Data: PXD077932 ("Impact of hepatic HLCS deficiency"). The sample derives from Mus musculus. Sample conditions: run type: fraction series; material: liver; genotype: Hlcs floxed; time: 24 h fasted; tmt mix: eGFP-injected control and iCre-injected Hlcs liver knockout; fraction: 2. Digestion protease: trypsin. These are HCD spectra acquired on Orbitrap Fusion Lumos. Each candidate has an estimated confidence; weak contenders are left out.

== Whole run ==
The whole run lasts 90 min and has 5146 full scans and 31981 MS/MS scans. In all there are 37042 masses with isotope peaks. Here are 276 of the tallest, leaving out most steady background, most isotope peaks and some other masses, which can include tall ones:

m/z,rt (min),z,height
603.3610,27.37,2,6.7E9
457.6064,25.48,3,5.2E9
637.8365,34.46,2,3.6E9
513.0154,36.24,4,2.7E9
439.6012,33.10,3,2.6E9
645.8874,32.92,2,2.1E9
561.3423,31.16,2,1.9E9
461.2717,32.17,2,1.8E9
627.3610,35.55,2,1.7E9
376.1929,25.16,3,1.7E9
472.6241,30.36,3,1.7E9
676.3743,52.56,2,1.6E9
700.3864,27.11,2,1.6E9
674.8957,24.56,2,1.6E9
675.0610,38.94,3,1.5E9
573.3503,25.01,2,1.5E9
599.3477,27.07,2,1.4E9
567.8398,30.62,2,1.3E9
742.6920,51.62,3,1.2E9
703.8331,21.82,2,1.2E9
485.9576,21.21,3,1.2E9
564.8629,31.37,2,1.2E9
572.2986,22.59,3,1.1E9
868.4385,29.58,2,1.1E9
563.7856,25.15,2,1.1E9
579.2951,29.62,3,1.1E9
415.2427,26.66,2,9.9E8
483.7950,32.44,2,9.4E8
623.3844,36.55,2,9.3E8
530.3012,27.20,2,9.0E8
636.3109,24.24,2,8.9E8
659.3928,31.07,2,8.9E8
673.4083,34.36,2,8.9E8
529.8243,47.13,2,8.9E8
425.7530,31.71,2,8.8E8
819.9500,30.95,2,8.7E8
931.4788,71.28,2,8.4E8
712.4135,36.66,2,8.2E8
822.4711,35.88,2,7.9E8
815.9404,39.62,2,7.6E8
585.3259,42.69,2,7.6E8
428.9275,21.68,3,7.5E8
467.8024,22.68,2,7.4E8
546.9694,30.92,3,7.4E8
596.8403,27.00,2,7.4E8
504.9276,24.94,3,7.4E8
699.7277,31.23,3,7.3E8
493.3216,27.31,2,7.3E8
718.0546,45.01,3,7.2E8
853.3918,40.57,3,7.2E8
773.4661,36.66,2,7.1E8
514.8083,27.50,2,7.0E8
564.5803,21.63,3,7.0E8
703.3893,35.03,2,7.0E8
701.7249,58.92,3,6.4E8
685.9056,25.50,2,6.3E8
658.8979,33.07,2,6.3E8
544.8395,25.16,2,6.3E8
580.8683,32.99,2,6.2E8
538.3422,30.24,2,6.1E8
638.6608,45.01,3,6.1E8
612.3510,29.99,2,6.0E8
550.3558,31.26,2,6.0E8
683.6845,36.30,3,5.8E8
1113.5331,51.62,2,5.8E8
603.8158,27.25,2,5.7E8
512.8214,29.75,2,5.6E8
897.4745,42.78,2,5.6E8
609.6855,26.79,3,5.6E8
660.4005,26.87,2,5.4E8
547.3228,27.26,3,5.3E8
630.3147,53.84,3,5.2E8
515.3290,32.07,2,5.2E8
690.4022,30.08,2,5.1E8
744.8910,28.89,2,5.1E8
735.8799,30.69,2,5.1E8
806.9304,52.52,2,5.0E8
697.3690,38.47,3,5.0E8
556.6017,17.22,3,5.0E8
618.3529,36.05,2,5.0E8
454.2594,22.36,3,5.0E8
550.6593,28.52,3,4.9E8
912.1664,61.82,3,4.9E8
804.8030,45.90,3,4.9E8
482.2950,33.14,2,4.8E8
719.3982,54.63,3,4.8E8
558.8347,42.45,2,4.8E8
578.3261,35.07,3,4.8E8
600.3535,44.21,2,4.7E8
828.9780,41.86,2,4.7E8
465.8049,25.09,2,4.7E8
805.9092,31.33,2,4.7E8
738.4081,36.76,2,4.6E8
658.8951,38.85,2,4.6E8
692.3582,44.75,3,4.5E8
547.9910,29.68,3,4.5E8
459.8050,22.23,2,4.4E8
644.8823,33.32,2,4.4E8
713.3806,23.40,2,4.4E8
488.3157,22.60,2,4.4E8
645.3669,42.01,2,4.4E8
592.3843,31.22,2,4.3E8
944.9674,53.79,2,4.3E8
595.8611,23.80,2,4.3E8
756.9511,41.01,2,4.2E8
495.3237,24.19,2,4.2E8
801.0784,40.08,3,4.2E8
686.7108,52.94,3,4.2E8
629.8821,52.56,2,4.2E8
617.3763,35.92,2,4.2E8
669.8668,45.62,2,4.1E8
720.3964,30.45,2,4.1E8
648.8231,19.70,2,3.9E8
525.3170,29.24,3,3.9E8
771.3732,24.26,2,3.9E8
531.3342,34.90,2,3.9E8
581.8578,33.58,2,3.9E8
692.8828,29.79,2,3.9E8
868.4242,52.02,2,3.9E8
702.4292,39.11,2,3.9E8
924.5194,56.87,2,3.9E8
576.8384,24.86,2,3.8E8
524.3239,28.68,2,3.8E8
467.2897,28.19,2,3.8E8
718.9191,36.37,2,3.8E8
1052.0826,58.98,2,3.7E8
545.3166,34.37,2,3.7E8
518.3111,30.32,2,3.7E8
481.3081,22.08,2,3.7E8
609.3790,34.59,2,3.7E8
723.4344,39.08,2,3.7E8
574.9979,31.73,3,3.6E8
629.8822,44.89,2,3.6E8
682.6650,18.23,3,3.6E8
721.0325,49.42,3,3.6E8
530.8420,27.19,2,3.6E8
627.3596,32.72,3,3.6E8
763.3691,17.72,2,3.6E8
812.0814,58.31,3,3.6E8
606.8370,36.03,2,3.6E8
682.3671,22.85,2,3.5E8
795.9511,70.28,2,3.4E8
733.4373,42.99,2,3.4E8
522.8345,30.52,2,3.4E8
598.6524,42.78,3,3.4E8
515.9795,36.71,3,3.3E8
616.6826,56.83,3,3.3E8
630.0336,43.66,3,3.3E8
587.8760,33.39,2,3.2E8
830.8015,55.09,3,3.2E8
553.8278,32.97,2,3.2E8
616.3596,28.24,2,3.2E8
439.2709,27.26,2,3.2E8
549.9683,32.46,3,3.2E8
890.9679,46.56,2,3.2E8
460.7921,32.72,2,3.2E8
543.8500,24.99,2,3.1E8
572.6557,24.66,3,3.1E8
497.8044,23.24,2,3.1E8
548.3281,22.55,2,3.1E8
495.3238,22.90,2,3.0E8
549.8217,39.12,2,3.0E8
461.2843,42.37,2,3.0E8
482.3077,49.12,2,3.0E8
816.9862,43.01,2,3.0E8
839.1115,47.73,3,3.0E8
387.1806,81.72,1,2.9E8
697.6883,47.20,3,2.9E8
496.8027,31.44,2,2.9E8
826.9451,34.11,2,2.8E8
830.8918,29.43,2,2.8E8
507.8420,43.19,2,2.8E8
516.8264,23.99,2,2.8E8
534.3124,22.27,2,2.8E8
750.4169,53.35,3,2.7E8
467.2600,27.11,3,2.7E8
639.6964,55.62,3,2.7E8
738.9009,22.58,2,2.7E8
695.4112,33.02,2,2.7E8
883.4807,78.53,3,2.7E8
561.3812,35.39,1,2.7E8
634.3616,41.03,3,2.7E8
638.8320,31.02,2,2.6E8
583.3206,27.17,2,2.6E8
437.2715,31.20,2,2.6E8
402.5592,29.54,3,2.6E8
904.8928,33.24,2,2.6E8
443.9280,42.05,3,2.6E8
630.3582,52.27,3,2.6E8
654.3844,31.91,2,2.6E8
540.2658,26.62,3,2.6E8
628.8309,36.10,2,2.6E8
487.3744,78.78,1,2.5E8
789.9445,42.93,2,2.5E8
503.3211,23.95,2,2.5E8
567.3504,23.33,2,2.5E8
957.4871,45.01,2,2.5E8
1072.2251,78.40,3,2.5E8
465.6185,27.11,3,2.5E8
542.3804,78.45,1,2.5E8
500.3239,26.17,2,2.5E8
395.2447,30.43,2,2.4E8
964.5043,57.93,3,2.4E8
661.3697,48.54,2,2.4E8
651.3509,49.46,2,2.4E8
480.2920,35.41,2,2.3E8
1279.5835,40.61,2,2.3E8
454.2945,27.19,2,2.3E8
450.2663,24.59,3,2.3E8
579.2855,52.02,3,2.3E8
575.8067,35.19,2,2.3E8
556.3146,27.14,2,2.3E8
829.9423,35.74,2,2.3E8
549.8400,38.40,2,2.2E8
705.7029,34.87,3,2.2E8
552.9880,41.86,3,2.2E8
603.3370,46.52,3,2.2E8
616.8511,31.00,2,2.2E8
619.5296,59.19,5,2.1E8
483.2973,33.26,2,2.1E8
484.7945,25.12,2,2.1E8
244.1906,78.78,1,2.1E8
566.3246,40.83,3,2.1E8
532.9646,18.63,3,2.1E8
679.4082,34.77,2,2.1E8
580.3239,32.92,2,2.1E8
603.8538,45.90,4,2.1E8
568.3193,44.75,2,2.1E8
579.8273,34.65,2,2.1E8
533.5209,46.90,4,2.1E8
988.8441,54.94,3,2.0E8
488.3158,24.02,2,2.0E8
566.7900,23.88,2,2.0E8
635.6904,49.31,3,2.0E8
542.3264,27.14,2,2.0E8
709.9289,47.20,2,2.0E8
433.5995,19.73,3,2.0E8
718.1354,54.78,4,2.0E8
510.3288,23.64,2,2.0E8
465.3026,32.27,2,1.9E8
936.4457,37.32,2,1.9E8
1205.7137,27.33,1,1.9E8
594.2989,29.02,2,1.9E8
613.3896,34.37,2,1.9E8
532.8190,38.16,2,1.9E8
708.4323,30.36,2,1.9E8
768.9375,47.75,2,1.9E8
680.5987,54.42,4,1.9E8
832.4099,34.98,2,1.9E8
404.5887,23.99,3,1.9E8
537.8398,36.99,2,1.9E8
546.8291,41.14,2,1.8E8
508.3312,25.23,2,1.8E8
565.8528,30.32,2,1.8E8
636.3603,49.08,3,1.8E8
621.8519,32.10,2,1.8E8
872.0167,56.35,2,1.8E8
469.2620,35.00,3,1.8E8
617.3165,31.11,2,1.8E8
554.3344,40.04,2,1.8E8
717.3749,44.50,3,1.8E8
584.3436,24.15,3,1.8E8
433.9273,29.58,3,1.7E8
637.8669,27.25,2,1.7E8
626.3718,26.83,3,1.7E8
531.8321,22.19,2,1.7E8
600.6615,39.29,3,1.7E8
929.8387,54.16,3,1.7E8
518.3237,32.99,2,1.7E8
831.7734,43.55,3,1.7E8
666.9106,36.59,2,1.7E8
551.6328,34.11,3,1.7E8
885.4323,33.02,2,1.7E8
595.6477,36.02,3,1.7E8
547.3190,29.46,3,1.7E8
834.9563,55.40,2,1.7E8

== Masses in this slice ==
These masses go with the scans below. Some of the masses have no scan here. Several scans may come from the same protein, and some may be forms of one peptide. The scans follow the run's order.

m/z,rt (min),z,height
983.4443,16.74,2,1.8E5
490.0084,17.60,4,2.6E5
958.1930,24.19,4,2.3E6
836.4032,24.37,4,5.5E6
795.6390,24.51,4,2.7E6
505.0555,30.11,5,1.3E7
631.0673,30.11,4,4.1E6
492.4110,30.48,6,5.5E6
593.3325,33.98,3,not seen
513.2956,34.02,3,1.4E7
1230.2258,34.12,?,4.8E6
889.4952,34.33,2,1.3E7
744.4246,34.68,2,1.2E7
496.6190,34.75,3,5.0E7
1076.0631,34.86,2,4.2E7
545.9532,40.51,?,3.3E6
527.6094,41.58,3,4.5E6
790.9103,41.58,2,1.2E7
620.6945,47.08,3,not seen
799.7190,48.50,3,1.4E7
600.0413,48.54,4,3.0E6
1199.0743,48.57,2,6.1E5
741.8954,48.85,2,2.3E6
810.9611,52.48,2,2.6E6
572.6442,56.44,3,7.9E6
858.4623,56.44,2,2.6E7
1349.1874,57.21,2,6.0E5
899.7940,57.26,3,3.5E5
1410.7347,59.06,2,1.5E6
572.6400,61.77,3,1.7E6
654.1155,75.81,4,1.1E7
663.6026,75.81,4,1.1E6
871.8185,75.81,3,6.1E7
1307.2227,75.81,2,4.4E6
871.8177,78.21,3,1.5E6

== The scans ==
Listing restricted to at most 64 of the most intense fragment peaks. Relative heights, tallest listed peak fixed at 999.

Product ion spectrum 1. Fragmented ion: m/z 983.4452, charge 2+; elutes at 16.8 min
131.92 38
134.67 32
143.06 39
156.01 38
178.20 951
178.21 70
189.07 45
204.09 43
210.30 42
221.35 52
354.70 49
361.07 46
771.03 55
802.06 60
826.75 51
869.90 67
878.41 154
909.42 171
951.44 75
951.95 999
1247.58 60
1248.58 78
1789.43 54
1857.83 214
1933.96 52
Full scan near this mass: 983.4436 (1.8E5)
Fragment annotation: no ion series assigned
Rank 1: not identified

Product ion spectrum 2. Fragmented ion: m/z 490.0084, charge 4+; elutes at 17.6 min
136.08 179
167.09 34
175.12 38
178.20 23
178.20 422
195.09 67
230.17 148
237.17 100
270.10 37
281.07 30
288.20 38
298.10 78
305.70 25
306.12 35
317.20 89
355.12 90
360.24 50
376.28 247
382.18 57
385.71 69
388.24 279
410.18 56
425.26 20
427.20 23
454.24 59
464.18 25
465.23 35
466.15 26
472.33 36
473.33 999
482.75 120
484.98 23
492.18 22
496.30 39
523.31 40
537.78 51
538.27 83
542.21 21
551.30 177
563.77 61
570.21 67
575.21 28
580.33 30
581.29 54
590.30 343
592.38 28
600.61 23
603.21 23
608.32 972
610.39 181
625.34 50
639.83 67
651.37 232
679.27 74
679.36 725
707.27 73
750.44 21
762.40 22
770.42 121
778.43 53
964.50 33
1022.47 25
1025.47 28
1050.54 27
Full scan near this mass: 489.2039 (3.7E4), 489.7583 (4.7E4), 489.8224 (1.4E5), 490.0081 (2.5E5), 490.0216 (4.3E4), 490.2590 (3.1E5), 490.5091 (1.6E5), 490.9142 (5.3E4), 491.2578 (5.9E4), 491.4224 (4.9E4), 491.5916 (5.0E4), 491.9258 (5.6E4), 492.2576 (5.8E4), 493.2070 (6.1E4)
Fragment annotation: y1 376.28, y2 473.33, y2²⁺ 237.17, y3 610.39, y3²⁺ 305.70, y4 770.42, y4²⁺ 385.71, y5²⁺ 454.24, y6 964.50, y6²⁺ 482.75, y8²⁺ 590.30, y9²⁺ 639.83, b1 317.20, b2 388.24, b3 551.30, b4 608.32, b5 679.36, b6 778.43, b9 1050.54, y3-H2O 592.38, y7-NH3²⁺ 538.27, y8-H2O²⁺ 581.29, a2 360.24, a3 523.31, a4 580.33, a5 651.37, a6 750.44, GH-CO internal 167.09, GH internal 195.09, HC[Carbamidomethyl]-CO internal 270.10, HC[Carbamidomethyl] internal 298.10, GHC[Carbamidomethyl] internal 355.12, SQGH internal 410.18, GHC[Carbamidomethyl]H internal 492.18, imm. Y 136.08, intact tag 230.17
Rank 1: [TMT6plex]-SAYGAVSQGHC[Carbamidomethyl]HPK[TMT6plex] (99%)
Source protein: Ornithine aminotransferase, mitochondrial (Oat, P29758)

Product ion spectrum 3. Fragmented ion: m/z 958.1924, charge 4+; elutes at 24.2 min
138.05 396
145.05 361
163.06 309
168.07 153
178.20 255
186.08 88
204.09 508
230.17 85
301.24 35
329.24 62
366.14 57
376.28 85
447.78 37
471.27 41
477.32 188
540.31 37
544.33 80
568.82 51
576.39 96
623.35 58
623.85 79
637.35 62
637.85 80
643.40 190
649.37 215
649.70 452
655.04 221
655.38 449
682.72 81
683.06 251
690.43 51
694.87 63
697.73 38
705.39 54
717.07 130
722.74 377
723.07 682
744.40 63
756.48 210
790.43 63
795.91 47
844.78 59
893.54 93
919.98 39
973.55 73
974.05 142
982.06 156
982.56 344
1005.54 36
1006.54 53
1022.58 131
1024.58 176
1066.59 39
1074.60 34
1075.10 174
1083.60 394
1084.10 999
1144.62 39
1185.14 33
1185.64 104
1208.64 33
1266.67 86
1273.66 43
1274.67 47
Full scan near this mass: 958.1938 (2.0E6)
Fragment annotation: y1 376.28, y2 477.32, y3 576.39, y4 690.43, y7²⁺ 471.27, b1 329.24, b3 544.33, b4 643.40, b5 756.48, b6 893.54, b7 1022.58, b8²⁺ 540.31, b9²⁺ 568.82, b10²⁺ 637.35, a1 301.24, HexNAc fragment 138.05, HexNAc-2H2O 168.07, HexNAc-H2O 186.08, HexNAc 204.09, HexHexNAc 366.14, Y0³⁺ 655.04, Y1³⁺ 722.74, Y2³⁺ 790.43, Y0²⁺ 982.06, Y1²⁺ 1083.60, Y2²⁺ 1185.14, intact tag 230.17, b10²⁺ 13C 637.85, Y0³⁺ 13C 655.38, Y1³⁺ 13C 723.07, Y0²⁺ 13C 982.56, Y1²⁺ 13C 1084.10, Y2²⁺ 13C 1185.64
Rank 1: [TMT6plex]-VSQVLHEGGHN[Glycan:HexNAc2Hex9]VTK[TMT6plex] picked at isotope +2 (90%)
Source protein: UDP-glucuronosyltransferase 3A2 (Ugt3a2, Q8JZZ0)

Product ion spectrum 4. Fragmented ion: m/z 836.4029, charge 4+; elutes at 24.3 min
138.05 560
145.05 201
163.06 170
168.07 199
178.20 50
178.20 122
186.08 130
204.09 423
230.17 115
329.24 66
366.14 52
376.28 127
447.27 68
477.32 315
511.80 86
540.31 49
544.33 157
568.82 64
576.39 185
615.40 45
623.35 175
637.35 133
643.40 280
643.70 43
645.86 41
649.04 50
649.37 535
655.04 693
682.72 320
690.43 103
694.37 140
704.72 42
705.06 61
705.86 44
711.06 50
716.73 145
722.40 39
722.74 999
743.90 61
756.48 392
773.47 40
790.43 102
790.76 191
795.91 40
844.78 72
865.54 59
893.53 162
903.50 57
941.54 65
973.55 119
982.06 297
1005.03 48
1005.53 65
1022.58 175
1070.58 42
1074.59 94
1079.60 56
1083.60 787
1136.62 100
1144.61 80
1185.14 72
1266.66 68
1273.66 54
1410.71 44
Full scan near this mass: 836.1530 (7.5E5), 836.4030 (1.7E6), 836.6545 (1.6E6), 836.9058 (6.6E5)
Fragment annotation: y1 376.28, y2 477.32, y3 576.39, y4 690.43, y7 941.54, y8 1070.58, b1 329.24, b3 544.33, b4 643.40, b5 756.48, b6 893.53, b6²⁺ 447.27, b7 1022.58, b7²⁺ 511.80, b8 1079.60, b8²⁺ 540.31, b9 1136.62, b9²⁺ 568.82, b10²⁺ 637.35, b11²⁺ 694.37, b12²⁺ 743.90, a4 615.40, a6 865.54, HexNAc fragment 138.05, HexNAc-2H2O 168.07, HexNAc-H2O 186.08, HexNAc 204.09, HexHexNAc 366.14, Y0³⁺ 655.04, Y1³⁺ 722.74, Y2³⁺ 790.43, Y0²⁺ 982.06, Y1²⁺ 1083.60, Y2²⁺ 1185.14, intact tag 230.17, Y2³⁺ 13C 790.76
Rank 1: [TMT6plex]-VSQVLHEGGHN[Glycan:HexNAc2Hex6]VTK[TMT6plex] picked at isotope +1 (90%)
Source protein: UDP-glucuronosyltransferase 3A2 (Ugt3a2, Q8JZZ0)

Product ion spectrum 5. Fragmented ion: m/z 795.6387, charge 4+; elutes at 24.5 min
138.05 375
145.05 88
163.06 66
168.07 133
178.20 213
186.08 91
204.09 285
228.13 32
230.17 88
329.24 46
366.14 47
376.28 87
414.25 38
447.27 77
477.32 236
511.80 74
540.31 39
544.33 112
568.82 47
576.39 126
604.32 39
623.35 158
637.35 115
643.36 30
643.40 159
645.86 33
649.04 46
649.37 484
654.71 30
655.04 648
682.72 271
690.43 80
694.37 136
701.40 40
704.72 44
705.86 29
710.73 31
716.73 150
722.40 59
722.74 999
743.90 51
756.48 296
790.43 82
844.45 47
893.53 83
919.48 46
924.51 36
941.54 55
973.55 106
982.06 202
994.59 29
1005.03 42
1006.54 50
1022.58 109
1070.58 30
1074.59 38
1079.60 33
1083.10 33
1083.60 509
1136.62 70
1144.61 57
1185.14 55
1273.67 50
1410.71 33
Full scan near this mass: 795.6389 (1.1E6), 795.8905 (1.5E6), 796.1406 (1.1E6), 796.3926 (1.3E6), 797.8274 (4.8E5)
Fragment annotation: y1 376.28, y2 477.32, y3 576.39, y4 690.43, y5²⁺ 414.25, y7 941.54, y8 1070.58, y9²⁺ 604.32, b1 329.24, b3 544.33, b4 643.40, b5 756.48, b6 893.53, b6²⁺ 447.27, b7 1022.58, b7²⁺ 511.80, b8 1079.60, b8²⁺ 540.31, b9 1136.62, b9²⁺ 568.82, b10²⁺ 637.35, b11²⁺ 694.37, b12²⁺ 743.90, y7-NH3 924.51, a7 994.59, HexNAc fragment 138.05, HexNAc-2H2O 168.07, HexNAc-H2O 186.08, HexNAc 204.09, HexHexNAc 366.14, Y0³⁺ 655.04, Y1³⁺ 722.74, Y2³⁺ 790.43, Y3³⁺ 844.45, Y0²⁺ 982.06, Y1²⁺ 1083.60, Y2²⁺ 1185.14, QV internal 228.13, intact tag 230.17
Rank 1: [TMT6plex]-VSQVLHEGGHN[Glycan:HexNAc2Hex5]VTK[TMT6plex] (90%)
Source protein: UDP-glucuronosyltransferase 3A2 (Ugt3a2, Q8JZZ0)

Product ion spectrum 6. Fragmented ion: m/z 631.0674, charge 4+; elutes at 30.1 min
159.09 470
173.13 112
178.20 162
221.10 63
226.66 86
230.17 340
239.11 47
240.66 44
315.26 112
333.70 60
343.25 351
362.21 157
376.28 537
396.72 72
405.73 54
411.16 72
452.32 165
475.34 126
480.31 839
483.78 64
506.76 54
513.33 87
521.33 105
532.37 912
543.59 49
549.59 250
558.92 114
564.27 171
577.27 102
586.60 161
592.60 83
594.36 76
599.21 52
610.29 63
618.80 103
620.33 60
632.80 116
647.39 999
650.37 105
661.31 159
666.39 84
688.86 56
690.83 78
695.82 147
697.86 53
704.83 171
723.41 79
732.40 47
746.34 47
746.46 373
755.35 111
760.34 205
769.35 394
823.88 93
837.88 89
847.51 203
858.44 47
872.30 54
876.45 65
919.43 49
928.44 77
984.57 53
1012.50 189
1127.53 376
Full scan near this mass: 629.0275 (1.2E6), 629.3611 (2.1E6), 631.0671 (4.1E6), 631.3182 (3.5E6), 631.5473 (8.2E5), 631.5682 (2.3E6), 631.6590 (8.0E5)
Fragment annotation: y1 376.28, y2 475.34, y3 532.37, y4 647.39, y5 746.46, y6 847.51, y7 984.57, y11²⁺ 697.86, y16²⁺ 928.44, b1 343.25, b2 480.31, b2²⁺ 240.66, b3 666.39, b3²⁺ 333.70, b4 723.41, b4²⁺ 362.21, b5²⁺ 405.73, b7 1012.50, b7²⁺ 506.76, b8 1127.53, b8²⁺ 564.27, b9²⁺ 632.80, b10²⁺ 661.31, b11²⁺ 704.83, b12²⁺ 769.35, b13²⁺ 837.88, b13³⁺ 558.92, b14³⁺ 592.60, y7-H2O²⁺ 483.78, y10-H2O²⁺ 620.33, y11-H2O²⁺ 688.86, y16-H2O²⁺ 919.43, b5-H2O²⁺ 396.72, b11-H2O²⁺ 695.82, b12-H2O²⁺ 760.34, a1 315.26, a2 452.32, HT-H2O internal 221.10, HT internal 239.11, HGSE internal 411.16, imm. W 159.09, intact tag 230.17
Rank 1: [TMT6plex]-LHWGSSDDHGSEHTVDGVK[TMT6plex] (99%)
Source protein: Carbonic anhydrase 3 (Ca3, P16015)

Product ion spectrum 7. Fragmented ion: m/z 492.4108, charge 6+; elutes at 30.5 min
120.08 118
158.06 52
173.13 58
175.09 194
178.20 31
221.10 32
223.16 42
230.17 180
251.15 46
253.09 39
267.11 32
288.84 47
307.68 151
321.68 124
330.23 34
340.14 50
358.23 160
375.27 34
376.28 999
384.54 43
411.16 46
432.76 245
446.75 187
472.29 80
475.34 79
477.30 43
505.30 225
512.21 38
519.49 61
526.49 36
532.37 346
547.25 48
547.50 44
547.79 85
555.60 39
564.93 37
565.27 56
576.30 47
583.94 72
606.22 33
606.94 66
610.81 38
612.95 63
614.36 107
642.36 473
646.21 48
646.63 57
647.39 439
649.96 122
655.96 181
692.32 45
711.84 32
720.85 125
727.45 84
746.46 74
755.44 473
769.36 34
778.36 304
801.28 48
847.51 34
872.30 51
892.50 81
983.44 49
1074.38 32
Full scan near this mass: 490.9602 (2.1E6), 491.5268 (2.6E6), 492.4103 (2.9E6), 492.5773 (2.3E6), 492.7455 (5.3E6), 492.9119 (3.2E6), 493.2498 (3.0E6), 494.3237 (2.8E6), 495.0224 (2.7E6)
Against scan 6, this peptide measures about 428.18 Da heavier. Recurring here: that scan's y1, y2, y3, y4, y5 and y6. Shifted by that mass, divided by the ion's charge: that scan's b3²⁺ to 547.79 (b6²⁺ here), b4²⁺ to 576.30 (b7²⁺ here), b7²⁺ to 720.85 (b10²⁺ here), b8²⁺ to 778.36 (b11²⁺ here), b12²⁺ to 983.44 (b15²⁺ here).
Fragment annotation: y1 376.28, y2 475.34, y3 532.37, y4 647.39, y5 746.46, y6 847.51, b1 358.23, b2 505.30, b3 642.36, b3²⁺ 321.68, b4 755.44, b5 892.50, b5²⁺ 446.75, b6²⁺ 547.79, b7²⁺ 576.30, b7³⁺ 384.54, b10²⁺ 720.85, b11²⁺ 778.36, b12³⁺ 564.93, b13³⁺ 583.94, b14³⁺ 612.95, b15²⁺ 983.44, b15³⁺ 655.96, b8-H2O²⁺ 610.81, b10-H2O²⁺ 711.84, b11-H2O²⁺ 769.36, a1 330.23, a2 477.30, a3 614.36, a4 727.45, HL-CO internal 223.16, HL internal 251.15, DH internal 253.09, EH internal 267.11, HW[Oxidation] internal 340.14, HGSE internal 411.16, imm. F 120.08, intact tag 230.17, b12³⁺ 13C 565.27
Rank 1: [TMT6plex]-QFHLHW[Oxidation]GSSDDHGSEHTVDGVK[TMT6plex] (90%)
Source protein: Carbonic anhydrase 3 (Ca3, P16015)

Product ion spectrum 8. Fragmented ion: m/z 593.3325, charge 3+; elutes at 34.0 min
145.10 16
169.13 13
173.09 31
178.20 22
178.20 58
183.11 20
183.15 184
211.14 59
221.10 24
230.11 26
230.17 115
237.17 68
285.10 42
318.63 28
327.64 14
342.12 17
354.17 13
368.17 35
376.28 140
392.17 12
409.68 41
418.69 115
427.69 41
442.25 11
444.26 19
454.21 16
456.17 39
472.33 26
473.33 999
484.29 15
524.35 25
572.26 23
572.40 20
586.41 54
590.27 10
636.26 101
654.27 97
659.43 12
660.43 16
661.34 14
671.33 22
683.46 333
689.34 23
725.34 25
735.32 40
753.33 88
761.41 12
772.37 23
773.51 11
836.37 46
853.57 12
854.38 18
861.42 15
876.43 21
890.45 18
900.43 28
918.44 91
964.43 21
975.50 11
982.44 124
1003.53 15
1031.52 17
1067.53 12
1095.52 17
Fragment annotation: y1 376.28, y2 473.33, y2²⁺ 237.17, y3 586.41, y4 683.46, y6 853.57, b2 285.10, b3 342.12, b5 456.17, b7 654.27, b7²⁺ 327.64, b8 753.33, b9 854.38, b9²⁺ 427.69, b11 982.44, b12 1095.52, b2-CH4SO 221.10, b5-CH4SO 392.17, b7-CH4SO 590.27, b7-H2O 636.26, b7-H2O²⁺ 318.63, b8-CH4SO 689.34, b8-H2O 735.32, b8-H2O²⁺ 368.17, b9-H2O 836.37, b9-H2O²⁺ 418.69, b10-CH4SO 861.42, b10-H2O²⁺ 454.21, b11-CH4SO 918.44, b11-H2O 964.43, b12-CH4SO 1031.52, a8 725.34, a12 1067.53, TA-CO internal 145.10, TA internal 173.09, LP-CO internal 183.15, LP internal 211.14, TAG internal 230.11, intact tag 230.17
Rank 1: M[Oxidation]HGGGPTVTAGLPLPK[TMT6plex] (90%) or MH[Oxidation]GGGPTVTAGLPLPK[TMT6plex] (5%)
Source protein: C-1-tetrahydrofolate synthase, cytoplasmic (Mthfd1, Q922D8)

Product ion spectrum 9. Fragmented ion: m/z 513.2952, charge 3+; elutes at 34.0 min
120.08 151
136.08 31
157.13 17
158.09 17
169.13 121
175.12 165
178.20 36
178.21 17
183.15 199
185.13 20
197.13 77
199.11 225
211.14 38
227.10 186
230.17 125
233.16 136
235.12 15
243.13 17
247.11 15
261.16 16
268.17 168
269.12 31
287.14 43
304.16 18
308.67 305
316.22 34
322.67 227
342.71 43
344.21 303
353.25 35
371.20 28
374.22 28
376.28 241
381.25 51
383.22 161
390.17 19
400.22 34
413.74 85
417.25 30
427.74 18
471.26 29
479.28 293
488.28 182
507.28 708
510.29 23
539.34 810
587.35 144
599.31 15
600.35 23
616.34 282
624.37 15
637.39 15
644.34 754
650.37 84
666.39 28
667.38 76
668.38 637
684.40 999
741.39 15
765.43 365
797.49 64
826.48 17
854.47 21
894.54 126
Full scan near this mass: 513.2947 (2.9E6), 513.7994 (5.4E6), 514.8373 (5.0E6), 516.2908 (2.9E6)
Fragment annotation: y1 175.12, y2 304.16, y3 417.25, y4 488.28, y5 587.35, y6 684.40, y6²⁺ 342.71, y7 797.49, y8 894.54, b1 344.21, b2 507.28, b3 644.34, b3²⁺ 322.67, b4 741.39, b4²⁺ 371.20, b5 854.47, b5²⁺ 427.74, y1-NH3 158.09, y2-NH3 287.14, y3-NH3 400.22, y4-NH3 471.26, y6-H2O 666.39, y6-NH3 667.38, a1 316.22, a2 479.28, a3 616.34, a5 826.48, AL-CO internal 157.13, PV-CO internal 169.13, PL-CO internal 183.15, AL internal 185.13, PV internal 197.13, PL internal 211.14, HP internal 235.12, LE internal 243.13, PVA internal 268.17, LPVA internal 381.25, PVALE internal 510.29, imm. Y 136.08, intact tag 230.17
Rank 1: [TMT6plex]-NYHPLPVALER (99%)
Source protein: Ornithine aminotransferase, mitochondrial (Oat, P29758)

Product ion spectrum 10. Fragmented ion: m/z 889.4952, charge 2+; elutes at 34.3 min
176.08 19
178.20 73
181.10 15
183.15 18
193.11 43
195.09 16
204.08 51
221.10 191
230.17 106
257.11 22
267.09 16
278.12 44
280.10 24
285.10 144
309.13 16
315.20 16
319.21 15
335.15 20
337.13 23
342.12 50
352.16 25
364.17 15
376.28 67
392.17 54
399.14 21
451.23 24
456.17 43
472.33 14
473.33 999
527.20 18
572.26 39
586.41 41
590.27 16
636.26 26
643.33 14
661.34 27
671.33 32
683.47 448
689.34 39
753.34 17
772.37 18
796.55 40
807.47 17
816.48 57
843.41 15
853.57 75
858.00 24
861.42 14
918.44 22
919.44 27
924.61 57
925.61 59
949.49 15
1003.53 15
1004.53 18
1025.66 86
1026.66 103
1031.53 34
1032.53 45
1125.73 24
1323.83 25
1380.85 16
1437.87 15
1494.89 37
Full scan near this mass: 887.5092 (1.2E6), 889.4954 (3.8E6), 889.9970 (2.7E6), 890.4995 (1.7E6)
Same neutral mass as scan 8, in a different charge state and at about the same time. Recurring here: scan 8's b3, b5, b8, y1, y2, y3, y4 and y6.
Fragment annotation: y1 376.28, y2 473.33, y3 586.41, y4 683.47, y5 796.55, y6 853.57, y7 924.61, y8 1025.66, b2 285.10, b3 342.12, b4 399.14, b5 456.17, b8 753.34, b2-CH4SO 221.10, b2-H2O 267.09, b3-CH4SO 278.12, b4-CH4SO 335.15, b5-CH4SO 392.17, b7-CH4SO 590.27, b7-H2O 636.26, b8-CH4SO 689.34, b10-CH4SO 861.42, b11-CH4SO 918.44, b12-CH4SO 1031.53, a2 257.11, HG internal 195.09, HGGG internal 309.13, intact tag 230.17, y7 13C 925.61, y8 13C 1026.66
Rank 1: M[Oxidation]HGGGPTVTAGLPLPK[TMT6plex] (98%)
Source protein: C-1-tetrahydrofolate synthase, cytoplasmic (Mthfd1, Q922D8)

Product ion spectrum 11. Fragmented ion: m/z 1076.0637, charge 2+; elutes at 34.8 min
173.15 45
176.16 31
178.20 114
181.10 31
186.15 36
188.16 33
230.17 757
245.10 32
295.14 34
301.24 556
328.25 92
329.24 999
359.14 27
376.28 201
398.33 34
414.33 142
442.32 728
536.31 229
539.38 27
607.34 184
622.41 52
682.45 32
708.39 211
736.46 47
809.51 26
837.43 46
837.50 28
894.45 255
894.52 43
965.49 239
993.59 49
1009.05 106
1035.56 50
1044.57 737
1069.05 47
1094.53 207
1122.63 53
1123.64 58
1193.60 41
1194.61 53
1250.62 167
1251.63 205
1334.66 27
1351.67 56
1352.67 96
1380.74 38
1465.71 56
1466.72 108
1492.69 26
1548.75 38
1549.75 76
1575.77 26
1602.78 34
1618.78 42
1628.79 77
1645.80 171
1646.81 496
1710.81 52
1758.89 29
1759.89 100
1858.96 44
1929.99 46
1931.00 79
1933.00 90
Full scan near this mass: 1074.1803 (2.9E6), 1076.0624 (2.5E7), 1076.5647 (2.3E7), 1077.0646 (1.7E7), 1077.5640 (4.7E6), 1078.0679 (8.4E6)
Fragment annotation: y1 376.28, y2 536.31, y3 607.34, y4 708.39, y5 837.43, y6 894.45, y7 965.49, y8 1094.53, y9 1193.60, y10 1250.62, y11 1351.67, y12 1465.71, b1 329.24, b2 442.32, b3 539.38, y13-CH4SO 1548.75, y14-CH4SO 1645.80, y15-CH4SO 1758.89, b4-CH4SO 622.41, b5-CH4SO 736.46, b6-CH4SO 837.50, b7-CH4SO 894.52, b8-CH4SO 993.59, b9-CH4SO 1122.63, a1 301.24, a2 414.33, PM[Oxidation] internal 245.10, PM[Oxidation]N internal 359.14, intact tag 230.17, b9-CH4SO 13C 1123.64, y9 13C 1194.61, y10 13C 1251.63
Rank 1: [TMT6plex]-VLPM[Oxidation]NTGVEAGETAC[Carbamidomethyl]K[TMT6plex] (99%)
Source protein: Ornithine aminotransferase, mitochondrial (Oat, P29758)

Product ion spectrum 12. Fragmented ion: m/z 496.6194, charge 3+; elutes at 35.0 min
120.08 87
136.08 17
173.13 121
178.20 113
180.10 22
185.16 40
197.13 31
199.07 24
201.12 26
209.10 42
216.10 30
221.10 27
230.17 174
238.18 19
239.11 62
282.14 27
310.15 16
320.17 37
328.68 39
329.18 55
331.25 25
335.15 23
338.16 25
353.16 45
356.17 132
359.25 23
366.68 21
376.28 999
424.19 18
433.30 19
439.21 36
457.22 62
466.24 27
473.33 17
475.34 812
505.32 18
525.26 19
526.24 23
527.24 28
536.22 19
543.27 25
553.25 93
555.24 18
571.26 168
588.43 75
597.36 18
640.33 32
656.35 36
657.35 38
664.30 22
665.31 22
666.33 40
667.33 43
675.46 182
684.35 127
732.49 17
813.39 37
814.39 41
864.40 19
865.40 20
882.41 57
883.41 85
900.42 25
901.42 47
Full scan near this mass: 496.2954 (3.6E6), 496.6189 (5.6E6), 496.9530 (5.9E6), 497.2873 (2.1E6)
Fragment annotation: y1 376.28, y2 475.34, y2²⁺ 238.18, y3 588.43, y4 675.46, b3 356.17, b4 457.22, b5 571.26, b6 684.35, b7 813.39, b8 900.42, y1-NH3 359.25, b3-H2O 338.16, b4-H2O 439.21, b5-H2O 553.25, b6-H2O 666.33, b8-H2O 882.41, a5 543.27, a6 656.35, SL-CO internal 173.13, SL internal 201.12, AH internal 209.10, TN internal 216.10, HT-H2O internal 221.10, HT internal 239.11, AHT internal 310.15, TNI internal 329.18, HTN-H2O internal 335.15, HTN internal 353.16, AHTN internal 424.19, HTNI internal 466.24, imm. F 120.08, intact tag 230.17
Rank 1: FAHTNIESLVK[TMT6plex] (99%)
Source protein: Protein disulfide-isomerase A3 (Pdia3, P27773)

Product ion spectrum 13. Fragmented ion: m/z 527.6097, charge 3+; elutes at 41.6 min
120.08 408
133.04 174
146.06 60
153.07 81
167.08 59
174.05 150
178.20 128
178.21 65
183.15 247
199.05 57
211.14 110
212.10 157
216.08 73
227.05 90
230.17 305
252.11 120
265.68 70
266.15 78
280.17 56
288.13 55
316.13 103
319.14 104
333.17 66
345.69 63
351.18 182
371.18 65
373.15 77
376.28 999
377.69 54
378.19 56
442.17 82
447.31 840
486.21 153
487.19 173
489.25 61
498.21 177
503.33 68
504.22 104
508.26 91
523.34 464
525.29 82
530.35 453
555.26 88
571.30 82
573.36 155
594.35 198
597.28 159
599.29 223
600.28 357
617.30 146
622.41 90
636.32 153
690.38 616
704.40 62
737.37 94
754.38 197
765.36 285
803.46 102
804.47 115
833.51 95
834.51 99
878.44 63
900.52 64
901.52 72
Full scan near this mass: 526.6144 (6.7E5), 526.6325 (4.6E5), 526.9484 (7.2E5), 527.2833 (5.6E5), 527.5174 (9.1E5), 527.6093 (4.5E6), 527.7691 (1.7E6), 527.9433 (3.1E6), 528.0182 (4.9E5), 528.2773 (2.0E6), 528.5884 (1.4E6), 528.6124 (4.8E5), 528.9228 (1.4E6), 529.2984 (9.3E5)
Fragment annotation: y1 376.28, y2 447.31, y3 594.35, y4 754.38, y4²⁺ 377.69, b5 504.22, b6 617.30, y3-CH4SO 530.35, y4-CH4SO 690.38, y4-CH4SO²⁺ 345.69, y5-CH4SO 803.46, y6-CH4SO 900.52, b3-NH3 316.13, b4-NH3 373.15, b5-H2O 486.21, b5-NH3 487.19, b6-H2O 599.29, b6-NH3 600.28, FGN internal 319.14, PIC[Carbamidomethyl] internal 371.18, imm. F 120.08, imm. C(cam) 133.04, intact tag 230.17, y6-CH4SO 13C 901.52
Rank 1: QGFGNLPIC[Carbamidomethyl]M[Oxidation]AK[TMT6plex] (99%)
Source protein: C-1-tetrahydrofolate synthase, cytoplasmic (Mthfd1, Q922D8) (or a close relative)

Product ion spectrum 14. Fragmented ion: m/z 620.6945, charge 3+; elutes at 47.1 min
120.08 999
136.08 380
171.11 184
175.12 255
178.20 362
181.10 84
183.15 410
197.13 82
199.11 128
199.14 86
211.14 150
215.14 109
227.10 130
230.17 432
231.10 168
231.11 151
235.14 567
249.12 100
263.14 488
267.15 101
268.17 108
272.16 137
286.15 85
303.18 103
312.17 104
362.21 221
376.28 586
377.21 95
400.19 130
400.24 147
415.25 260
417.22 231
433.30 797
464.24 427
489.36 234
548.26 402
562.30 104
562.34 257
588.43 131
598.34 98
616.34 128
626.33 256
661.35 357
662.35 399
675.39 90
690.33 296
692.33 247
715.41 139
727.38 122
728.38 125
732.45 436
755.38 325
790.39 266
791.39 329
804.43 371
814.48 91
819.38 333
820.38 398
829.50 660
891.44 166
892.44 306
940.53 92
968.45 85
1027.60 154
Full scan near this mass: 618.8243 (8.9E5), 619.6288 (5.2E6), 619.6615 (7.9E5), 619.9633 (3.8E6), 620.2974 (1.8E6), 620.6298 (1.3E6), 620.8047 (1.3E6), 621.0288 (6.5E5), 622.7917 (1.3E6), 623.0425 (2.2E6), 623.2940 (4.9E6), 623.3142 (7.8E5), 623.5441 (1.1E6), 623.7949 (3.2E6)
Fragment annotation: y1 376.28, y2 433.30, y3 562.34, y5 732.45, y6 829.50, y6²⁺ 415.25, y8 1027.60, b2 263.14, b3 362.21, a2 235.14, PLG internal 268.17, TGI internal 272.16, imm. Y 136.08, intact tag 230.17
Rank 1: YVVVTGITPTPLGEGK[TMT6plex] (99%)
Source protein: C-1-tetrahydrofolate synthase, cytoplasmic (Mthfd1, Q922D8)

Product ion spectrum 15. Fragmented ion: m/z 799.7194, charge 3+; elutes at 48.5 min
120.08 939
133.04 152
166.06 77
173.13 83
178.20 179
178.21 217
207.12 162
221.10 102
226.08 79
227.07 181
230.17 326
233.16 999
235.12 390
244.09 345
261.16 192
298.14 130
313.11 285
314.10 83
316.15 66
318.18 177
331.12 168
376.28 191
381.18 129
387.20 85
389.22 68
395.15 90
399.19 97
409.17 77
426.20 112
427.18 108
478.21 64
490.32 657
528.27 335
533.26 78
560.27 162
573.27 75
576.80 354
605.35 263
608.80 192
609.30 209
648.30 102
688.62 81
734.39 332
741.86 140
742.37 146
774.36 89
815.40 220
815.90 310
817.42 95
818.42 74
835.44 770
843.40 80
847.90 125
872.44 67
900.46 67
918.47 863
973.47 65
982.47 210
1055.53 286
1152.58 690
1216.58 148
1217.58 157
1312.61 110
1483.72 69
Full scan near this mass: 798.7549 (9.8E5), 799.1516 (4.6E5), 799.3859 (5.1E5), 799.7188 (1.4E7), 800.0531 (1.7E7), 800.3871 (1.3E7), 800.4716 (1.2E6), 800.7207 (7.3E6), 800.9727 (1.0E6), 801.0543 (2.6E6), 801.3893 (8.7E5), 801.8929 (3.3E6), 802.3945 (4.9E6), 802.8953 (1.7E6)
Fragment annotation: y1 376.28, y2 490.32, y3 605.35, y4 734.39, y5 835.44, y6 982.47, y7²⁺ 560.27, y8 1216.58, y8²⁺ 608.80, b2 261.16, b3 389.22, y5-H2O 817.42, y5-NH3 818.42, y6-CH4SO 918.47, y7-CH4SO 1055.53, y7-CH4SO²⁺ 528.27, y8-CH4SO 1152.58, y8-CH4SO²⁺ 576.80, y9-CH4SO 1312.61, b5-H2O 573.27, a2 233.16, DSI-H2O internal 298.14, QDS-H2O internal 313.11, DSI internal 316.15, IFG internal 318.18, QDS internal 331.12, C[Carbamidomethyl]PH internal 395.15, FGLC[Carbamidomethyl] internal 478.21, imm. F 120.08, imm. C(cam) 133.04, intact tag 230.17, y8²⁺ 13C 609.30, y8 13C 1217.58
Rank 1: FIQDSIFGLC[Carbamidomethyl]PHM[Oxidation]TEDNK[TMT6plex] (99%)
Source protein: Protein disulfide-isomerase A3 (Pdia3, P27773)

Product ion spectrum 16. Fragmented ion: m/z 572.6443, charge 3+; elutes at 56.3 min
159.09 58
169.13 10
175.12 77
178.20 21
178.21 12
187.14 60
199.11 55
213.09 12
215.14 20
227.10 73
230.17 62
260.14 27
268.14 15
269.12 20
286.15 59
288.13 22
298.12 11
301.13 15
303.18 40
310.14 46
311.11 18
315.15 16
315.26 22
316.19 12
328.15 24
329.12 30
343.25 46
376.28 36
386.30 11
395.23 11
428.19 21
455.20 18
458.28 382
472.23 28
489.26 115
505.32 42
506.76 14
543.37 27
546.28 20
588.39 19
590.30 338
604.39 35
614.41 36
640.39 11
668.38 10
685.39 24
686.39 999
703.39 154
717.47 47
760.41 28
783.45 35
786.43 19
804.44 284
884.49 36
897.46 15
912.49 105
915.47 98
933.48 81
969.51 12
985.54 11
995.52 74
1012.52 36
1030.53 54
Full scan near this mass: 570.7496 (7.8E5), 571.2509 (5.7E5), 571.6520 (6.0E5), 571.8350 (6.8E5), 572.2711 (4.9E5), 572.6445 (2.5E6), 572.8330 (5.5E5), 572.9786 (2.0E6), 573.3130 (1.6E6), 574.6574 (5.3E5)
Fragment annotation: y1 175.12, y2 303.18, y3 489.26, y4 590.30, y5 703.39, y6 804.44, y7 933.48, y8 1030.53, b1 343.25, b2 458.28, b4 686.39, b5 783.45, b6 912.49, y2-NH3 286.15, y3-NH3 472.23, y6-H2O 786.43, y7-H2O 915.47, y8-H2O 1012.52, y8-H2O²⁺ 506.76, b4-H2O 668.38, b7-H2O 995.52, a1 315.26, a3 543.37, a6 884.49, TI-CO internal 187.14, PE-CO internal 199.11, DP internal 213.09, TI internal 215.14, PE internal 227.10, TW-CO internal 260.14, TW internal 288.13, PET-H2O internal 310.14, WQ internal 315.15, TIT internal 316.19, PET internal 328.15, imm. W 159.09, intact tag 230.17
Rank 1: [TMT6plex]-LDIDPETITWQR (99%)
Source protein: C-1-tetrahydrofolate synthase, cytoplasmic (Mthfd1, Q922D8)

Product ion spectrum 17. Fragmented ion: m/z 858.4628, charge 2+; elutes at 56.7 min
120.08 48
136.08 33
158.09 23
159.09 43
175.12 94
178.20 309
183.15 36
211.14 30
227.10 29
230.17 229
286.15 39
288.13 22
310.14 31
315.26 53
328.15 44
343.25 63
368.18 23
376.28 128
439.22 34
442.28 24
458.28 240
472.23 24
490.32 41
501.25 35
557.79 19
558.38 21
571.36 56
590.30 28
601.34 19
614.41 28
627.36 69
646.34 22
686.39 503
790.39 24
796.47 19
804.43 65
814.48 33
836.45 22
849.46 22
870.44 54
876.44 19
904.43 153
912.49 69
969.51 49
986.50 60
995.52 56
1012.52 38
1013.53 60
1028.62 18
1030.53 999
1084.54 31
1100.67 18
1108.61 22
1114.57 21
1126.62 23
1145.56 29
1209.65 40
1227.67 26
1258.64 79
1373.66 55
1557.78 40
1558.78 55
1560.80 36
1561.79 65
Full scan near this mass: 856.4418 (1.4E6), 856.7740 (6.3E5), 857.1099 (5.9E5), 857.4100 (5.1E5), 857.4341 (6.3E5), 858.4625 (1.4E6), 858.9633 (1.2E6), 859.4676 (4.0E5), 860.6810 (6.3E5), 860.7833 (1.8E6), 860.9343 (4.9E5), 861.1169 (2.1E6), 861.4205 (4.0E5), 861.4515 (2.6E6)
The same neutral mass as scan 16, in a different charge state and at about the same time. The peaks in common include scan 16's b1, b2, b4, b6, y1, y4, y6 and y8.
Fragment annotation: y1 175.12, y4 590.30, y6 804.43, y8 1030.53, y9 1145.56, y10 1258.64, y11 1373.66, b1 343.25, b2 458.28, b3 571.36, b4 686.39, b6 912.49, b7 1013.53, b8 1126.62, b9 1227.67, y1-NH3 158.09, y2-NH3 286.15, y3-NH3 472.23, y8-H2O 1012.52, b7-H2O 995.52, b8-H2O 1108.61, b9-H2O 1209.65, a1 315.26, precursor-H2O²⁺ 849.46, PE internal 227.10, TW internal 288.13, PET-H2O internal 310.14, PET internal 328.15, imm. W 159.09, intact tag 230.17
Rank 1: [TMT6plex]-LDIDPETITWQR (99%)
Source protein: C-1-tetrahydrofolate synthase, cytoplasmic (Mthfd1, Q922D8)

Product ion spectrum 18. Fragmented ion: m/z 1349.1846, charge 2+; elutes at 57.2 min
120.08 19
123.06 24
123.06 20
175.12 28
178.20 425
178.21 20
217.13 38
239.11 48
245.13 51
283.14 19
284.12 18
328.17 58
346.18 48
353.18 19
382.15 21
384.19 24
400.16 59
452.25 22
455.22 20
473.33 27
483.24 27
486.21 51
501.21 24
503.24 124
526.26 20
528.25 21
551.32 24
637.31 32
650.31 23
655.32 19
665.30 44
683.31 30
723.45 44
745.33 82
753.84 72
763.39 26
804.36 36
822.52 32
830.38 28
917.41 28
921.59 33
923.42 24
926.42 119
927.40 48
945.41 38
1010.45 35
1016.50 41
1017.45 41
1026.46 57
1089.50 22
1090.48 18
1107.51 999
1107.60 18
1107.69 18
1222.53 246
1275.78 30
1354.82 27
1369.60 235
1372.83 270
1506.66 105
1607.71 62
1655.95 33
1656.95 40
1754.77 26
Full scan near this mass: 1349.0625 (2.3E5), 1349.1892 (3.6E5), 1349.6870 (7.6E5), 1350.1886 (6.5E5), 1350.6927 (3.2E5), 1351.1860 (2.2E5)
Fragment annotation: y1 175.12, y4 503.24, y5 650.31, y6 763.39, y7 923.42, y8 1010.45, y9 1107.51, y10 1222.53, y11 1369.60, y12 1506.66, y12²⁺ 753.84, y13 1607.71, y13²⁺ 804.36, y14 1754.77, y15²⁺ 926.42, y17²⁺ 1026.46, y4-NH3 486.21, y9-H2O 1089.50, y9-NH3 1090.48, y15-H2O²⁺ 917.41, y17-H2O²⁺ 1017.45, PF-CO internal 217.13, TH internal 239.11, PF internal 245.13, PFT-H2O internal 328.17, PFT internal 346.18, HFD internal 400.16, PFTH internal 483.24, THFD internal 501.21, PFTHFD internal 745.33, imm. F 120.08
Rank 1: [TMT6plex]-GK[TMT6plex]EAPFTHFDPSC[Carbamidomethyl]LFPAC[Carbamidomethyl]R picked at isotope +2 (99%)
Source protein: Carbonic anhydrase 3 (Ca3, P16015)

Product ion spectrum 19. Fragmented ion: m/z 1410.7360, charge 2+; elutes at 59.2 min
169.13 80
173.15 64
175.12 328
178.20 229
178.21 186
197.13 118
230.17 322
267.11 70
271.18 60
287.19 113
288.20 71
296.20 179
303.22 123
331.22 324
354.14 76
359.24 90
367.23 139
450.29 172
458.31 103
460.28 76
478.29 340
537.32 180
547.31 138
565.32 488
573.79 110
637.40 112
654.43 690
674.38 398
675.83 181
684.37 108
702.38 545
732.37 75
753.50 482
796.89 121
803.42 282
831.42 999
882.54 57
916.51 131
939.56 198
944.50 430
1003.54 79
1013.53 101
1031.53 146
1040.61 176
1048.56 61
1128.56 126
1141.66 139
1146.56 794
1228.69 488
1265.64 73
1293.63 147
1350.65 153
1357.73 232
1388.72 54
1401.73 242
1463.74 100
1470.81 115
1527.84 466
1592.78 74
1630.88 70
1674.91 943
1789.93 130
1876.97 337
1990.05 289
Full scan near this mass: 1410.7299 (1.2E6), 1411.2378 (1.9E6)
Fragment annotation: y1 175.12, y2 288.20, y3 359.24, y4 458.31, y6 654.43, y7 753.50, y8 882.54, y9 939.56, y10 1040.61, y11 1141.66, y12 1228.69, y13 1357.73, y14 1470.81, y15 1527.84, y16 1674.91, y17 1789.93, y18 1876.97, y19 1990.05, b1 331.22, b2 478.29, b3 565.32, b4 702.38, b5 831.42, b6 944.50, b7 1031.53, b8 1146.56, b9 1293.63, b10 1350.65, b11 1463.74, b12 1592.78, b12²⁺ 796.89, y2-NH3 271.18, y6-NH3 637.40, b2-H2O 460.28, b3-H2O 547.31, b4-H2O 684.37, b7-H2O 1013.53, b8-H2O 1128.56, a1 303.22, a2 450.29, a3 537.32, a4 674.38, a5 803.42, a6 916.51, a7 1003.54, a9 1265.64, precursor-H2O²⁺ 1401.73, VP-CO internal 169.13, VP internal 197.13, HE internal 267.11, VPV internal 296.20, SHE internal 354.14, PVVA internal 367.23, intact tag 230.17
Rank 1: [TMT6plex]-TFSHELSDFGLESTTGEVPVVAIR (99%)
Source protein: Protein disulfide-isomerase A3 (Pdia3, P27773)

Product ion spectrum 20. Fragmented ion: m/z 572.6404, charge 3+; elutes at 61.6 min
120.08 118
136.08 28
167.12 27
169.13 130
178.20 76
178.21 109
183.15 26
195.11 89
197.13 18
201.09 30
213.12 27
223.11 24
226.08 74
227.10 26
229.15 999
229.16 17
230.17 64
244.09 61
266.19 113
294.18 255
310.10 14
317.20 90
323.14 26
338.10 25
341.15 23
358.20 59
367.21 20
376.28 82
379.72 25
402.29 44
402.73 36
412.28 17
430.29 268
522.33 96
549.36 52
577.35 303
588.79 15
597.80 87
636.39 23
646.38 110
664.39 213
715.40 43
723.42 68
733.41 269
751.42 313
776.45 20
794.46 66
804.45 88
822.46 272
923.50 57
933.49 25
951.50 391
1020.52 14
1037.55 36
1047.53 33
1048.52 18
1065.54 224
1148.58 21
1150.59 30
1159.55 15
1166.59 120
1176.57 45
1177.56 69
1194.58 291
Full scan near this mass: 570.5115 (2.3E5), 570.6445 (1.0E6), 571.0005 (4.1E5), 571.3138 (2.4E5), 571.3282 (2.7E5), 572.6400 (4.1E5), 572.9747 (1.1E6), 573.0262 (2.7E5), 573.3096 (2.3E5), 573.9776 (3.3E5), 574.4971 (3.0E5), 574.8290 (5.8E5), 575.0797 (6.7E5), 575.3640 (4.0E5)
Fragment annotation: y2 229.15, y5 522.33, b1 317.20, b2 430.29, b3 577.35, b4 664.39, b5 751.42, b6 822.46, b7 951.50, b8 1065.54, b9 1194.58, b2-H2O 412.28, b4-H2O 646.38, b5-H2O 733.41, b6-H2O 804.45, b7-H2O 933.49, b8-H2O 1047.53, b8-NH3 1048.52, b9-H2O 1176.57, b9-NH3 1177.56, a2 402.29, a3 549.36, a4 636.39, a5 723.42, a6 794.46, a7 923.50, a8 1037.55, a9 1166.59, PP-CO internal 167.12, PV-CO internal 169.13, PP internal 195.11, PV internal 197.13, AE internal 201.09, EN-H2O internal 226.08, EP internal 227.10, EN internal 244.09, PPV internal 294.18, NEP-H2O internal 323.14, NEP internal 341.15, imm. F 120.08, intact tag 230.17
Rank 1: [TMT6plex]-SLFSSAENEPPVPL (99%)
Source protein: Carbonic anhydrase 3 (Ca3, P16015)

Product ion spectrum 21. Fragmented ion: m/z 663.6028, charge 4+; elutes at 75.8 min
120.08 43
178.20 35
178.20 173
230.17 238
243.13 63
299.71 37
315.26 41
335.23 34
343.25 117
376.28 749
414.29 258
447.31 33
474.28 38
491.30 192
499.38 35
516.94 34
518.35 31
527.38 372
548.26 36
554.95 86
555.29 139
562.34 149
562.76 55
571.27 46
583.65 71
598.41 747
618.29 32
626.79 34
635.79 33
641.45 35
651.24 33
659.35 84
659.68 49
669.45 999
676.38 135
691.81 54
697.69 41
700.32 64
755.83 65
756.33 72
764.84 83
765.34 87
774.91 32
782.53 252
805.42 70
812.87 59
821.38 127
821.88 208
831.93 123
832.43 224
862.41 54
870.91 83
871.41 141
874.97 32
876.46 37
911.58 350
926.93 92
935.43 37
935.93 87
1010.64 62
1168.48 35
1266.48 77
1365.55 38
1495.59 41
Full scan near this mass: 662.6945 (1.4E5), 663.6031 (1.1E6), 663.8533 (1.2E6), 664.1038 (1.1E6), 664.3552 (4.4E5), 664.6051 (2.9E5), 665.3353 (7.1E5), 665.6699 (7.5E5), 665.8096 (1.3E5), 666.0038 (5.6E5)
Fragment annotation: no ion series assigned
Rank 1: no reliable match

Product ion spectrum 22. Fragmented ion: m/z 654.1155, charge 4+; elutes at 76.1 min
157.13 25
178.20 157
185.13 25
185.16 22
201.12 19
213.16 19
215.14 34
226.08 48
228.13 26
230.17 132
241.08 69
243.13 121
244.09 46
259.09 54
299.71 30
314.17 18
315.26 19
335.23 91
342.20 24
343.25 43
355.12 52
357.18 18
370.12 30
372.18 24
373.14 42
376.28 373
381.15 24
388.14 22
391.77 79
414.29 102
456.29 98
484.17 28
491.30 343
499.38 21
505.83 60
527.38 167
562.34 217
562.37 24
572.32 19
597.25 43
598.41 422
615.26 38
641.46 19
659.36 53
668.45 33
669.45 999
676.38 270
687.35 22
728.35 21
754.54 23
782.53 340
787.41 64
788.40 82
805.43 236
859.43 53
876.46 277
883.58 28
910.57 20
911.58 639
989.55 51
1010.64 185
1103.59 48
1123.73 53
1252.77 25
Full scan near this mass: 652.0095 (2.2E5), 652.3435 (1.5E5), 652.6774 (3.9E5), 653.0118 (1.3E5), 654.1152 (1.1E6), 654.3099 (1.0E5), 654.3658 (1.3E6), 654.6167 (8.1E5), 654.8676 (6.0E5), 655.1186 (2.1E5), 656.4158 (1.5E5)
Fragment annotation: y1 376.28, y2 491.30, y3 562.34, y4 676.38, y5 805.43, y6 876.46, y7 989.55, y8 1103.59, b1 343.25, b2 414.29, b3 527.38, b4 598.41, b5 669.45, b6 782.53, b7 911.58, b8 1010.64, b9 1123.73, b10 1252.77, y4-NH3 659.36, y5-H2O 787.41, y5-NH3 788.40, y6-NH3 859.43, a1 315.26, a3 499.38, a5 641.46, a6 754.54, a7 883.58, AI-CO internal 157.13, AI internal 185.13, VL-CO internal 185.16, VL internal 213.16, LE-CO internal 215.14, EN-H2O internal 226.08, NL internal 228.13, EE-H2O internal 241.08, LE internal 243.13, EN internal 244.09, EE internal 259.09, ALE internal 314.17, LEV internal 342.20, EEN-H2O internal 355.12, ENL internal 357.18, EEE-H2O internal 370.12, LEE internal 372.18, EEN internal 373.14, EEE internal 388.14, intact tag 230.17
Rank 1: [TMT6plex]-IAIAALEVLEEENLAENADK[TMT6plex] (99%)
Source protein: Ornithine aminotransferase, mitochondrial (Oat, P29758)

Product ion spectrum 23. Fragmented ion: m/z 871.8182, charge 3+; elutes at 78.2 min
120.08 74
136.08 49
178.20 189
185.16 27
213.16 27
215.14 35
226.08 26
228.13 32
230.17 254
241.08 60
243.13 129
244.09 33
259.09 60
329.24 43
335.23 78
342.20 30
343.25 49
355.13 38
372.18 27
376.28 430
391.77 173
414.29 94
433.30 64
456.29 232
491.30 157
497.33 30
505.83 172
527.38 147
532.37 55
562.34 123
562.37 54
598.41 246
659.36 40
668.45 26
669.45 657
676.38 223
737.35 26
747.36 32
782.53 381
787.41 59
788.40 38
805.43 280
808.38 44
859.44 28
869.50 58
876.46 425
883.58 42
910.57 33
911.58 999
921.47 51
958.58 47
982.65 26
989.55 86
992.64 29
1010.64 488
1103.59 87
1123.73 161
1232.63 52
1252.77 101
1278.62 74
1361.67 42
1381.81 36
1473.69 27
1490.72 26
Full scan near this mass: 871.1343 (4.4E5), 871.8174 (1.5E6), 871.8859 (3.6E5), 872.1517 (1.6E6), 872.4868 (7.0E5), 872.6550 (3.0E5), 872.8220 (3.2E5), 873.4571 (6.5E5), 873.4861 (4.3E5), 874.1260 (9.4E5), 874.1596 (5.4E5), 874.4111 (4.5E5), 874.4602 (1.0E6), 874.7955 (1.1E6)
The same neutral mass as scan 22, at another charge, but 2 min later. Shared peaks include that scan's y1, y2, y3, y4, y5, y6, y7 and y8.
Fragment annotation: y1 376.28, y2 491.30, y3 562.34, y4 676.38, y5 805.43, y6 876.46, y7 989.55, y8 1103.59, y9 1232.63, y10 1361.67, y11 1490.72, b1 343.25, b2 414.29, b3 527.38, b4 598.41, b5 669.45, b6 782.53, b7 911.58, b8 1010.64, b9 1123.73, b10 1252.77, b11 1381.81, y4-NH3 659.36, y5-H2O 787.41, y5-NH3 788.40, y6-NH3 859.44, y11-NH3 1473.69, y11-NH3²⁺ 737.35, b8-H2O 992.64, a7 883.58, a8 982.65, VL-CO internal 185.16, VL internal 213.16, LE-CO internal 215.14, EN-H2O internal 226.08, NL internal 228.13, EE-H2O internal 241.08, LE internal 243.13, EN internal 244.09, EE internal 259.09, LEV internal 342.20, LEE internal 372.18, intact tag 230.17
Rank 1: [TMT6plex]-IAIAALEVLEEENLAENADK[TMT6plex] (99%)
Source protein: Ornithine aminotransferase, mitochondrial (Oat, P29758)

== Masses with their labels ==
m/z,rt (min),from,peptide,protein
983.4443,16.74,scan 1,no label,-
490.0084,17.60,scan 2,[TMT6plex]-SAYGAVSQGHC[Carbamidomethyl]HPK[TMT6plex],Oat
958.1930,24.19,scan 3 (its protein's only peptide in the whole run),[TMT6plex]-VSQVLHEGGHN[Glycan:HexNAc2Hex9]VTK[TMT6plex] picked at isotope +2,Ugt3a2 (rests on one peptide)
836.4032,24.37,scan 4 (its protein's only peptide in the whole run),[TMT6plex]-VSQVLHEGGHN[Glycan:HexNAc2Hex6]VTK[TMT6plex] picked at isotope +1,Ugt3a2 (rests on one peptide)
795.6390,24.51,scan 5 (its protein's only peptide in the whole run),[TMT6plex]-VSQVLHEGGHN[Glycan:HexNAc2Hex5]VTK[TMT6plex],Ugt3a2 (rests on one peptide)
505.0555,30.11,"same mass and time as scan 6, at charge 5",[TMT6plex]-LHWGSSDDHGSEHTVDGVK[TMT6plex],Ca3
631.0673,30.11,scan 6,[TMT6plex]-LHWGSSDDHGSEHTVDGVK[TMT6plex],Ca3
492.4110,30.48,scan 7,[TMT6plex]-QFHLHW[Oxidation]GSSDDHGSEHTVDGVK[TMT6plex],Ca3
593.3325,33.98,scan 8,M[Oxidation]HGGGPTVTAGLPLPK[TMT6plex] (site uncertain),Mthfd1
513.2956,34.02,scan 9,[TMT6plex]-NYHPLPVALER,Oat
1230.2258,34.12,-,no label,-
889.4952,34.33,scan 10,M[Oxidation]HGGGPTVTAGLPLPK[TMT6plex],Mthfd1
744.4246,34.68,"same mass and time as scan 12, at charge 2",FAHTNIESLVK[TMT6plex],Pdia3
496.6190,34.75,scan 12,FAHTNIESLVK[TMT6plex],Pdia3
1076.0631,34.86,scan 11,[TMT6plex]-VLPM[Oxidation]NTGVEAGETAC[Carbamidomethyl]K[TMT6plex],Oat
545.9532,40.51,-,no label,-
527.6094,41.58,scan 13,QGFGNLPIC[Carbamidomethyl]M[Oxidation]AK[TMT6plex],Mthfd1 (or a close relative)
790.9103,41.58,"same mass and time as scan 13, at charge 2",QGFGNLPIC[Carbamidomethyl]M[Oxidation]AK[TMT6plex],Mthfd1 (or a close relative)
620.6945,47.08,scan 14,YVVVTGITPTPLGEGK[TMT6plex],Mthfd1
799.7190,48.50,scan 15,FIQDSIFGLC[Carbamidomethyl]PHM[Oxidation]TEDNK[TMT6plex],Pdia3
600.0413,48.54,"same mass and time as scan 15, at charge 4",FIQDSIFGLC[Carbamidomethyl]PHM[Oxidation]TEDNK[TMT6plex],Pdia3
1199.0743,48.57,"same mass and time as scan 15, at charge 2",FIQDSIFGLC[Carbamidomethyl]PHM[Oxidation]TEDNK[TMT6plex],Pdia3
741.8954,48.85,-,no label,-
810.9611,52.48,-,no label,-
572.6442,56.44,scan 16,[TMT6plex]-LDIDPETITWQR,Mthfd1
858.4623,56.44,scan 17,[TMT6plex]-LDIDPETITWQR,Mthfd1
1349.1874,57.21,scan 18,[TMT6plex]-GK[TMT6plex]EAPFTHFDPSC[Carbamidomethyl]LFPAC[Carbamidomethyl]R picked at isotope +2,Ca3
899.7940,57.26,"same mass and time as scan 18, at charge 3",[TMT6plex]-GK[TMT6plex]EAPFTHFDPSC[Carbamidomethyl]LFPAC[Carbamidomethyl]R picked at isotope +2,Ca3
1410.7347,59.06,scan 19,[TMT6plex]-TFSHELSDFGLESTTGEVPVVAIR,Pdia3
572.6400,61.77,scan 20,[TMT6plex]-SLFSSAENEPPVPL,Ca3
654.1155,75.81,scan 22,[TMT6plex]-IAIAALEVLEEENLAENADK[TMT6plex],Oat
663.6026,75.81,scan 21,no label,-
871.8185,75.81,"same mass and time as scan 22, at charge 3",[TMT6plex]-IAIAALEVLEEENLAENADK[TMT6plex],Oat
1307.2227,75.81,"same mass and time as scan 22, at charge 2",[TMT6plex]-IAIAALEVLEEENLAENADK[TMT6plex],Oat
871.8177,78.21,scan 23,[TMT6plex]-IAIAALEVLEEENLAENADK[TMT6plex],Oat

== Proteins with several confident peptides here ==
- Scans 2, 9, 11, 22 and 23: 4 peptides of Ornithine aminotransferase, mitochondrial (Oat, P29758). These scans cover residues 54-64, 83-96, 136-151 and 332-351 of its 439 residues.
- Scans 6, 7, 18 and 20: 4 peptides of Carbonic anhydrase 3 (Ca3, P16015). These scans cover residues 92-113, 170-188 and 227-240 of its 260 residues.
- Scans 8, 10, 13, 14, 16 and 17: 4 peptides of C-1-tetrahydrofolate synthase, cytoplasmic (Mthfd1, Q922D8). These scans cover residues 371-386, 521-532, 706-721 and 855-866 of its 935 residues. 1 of the peptides could also come from a close relative.
- Scans 12, 15 and 19: 3 peptides of Protein disulfide-isomerase A3 (Pdia3, P27773). These scans cover residues 184-194, 235-252 and 306-329 of its 505 residues.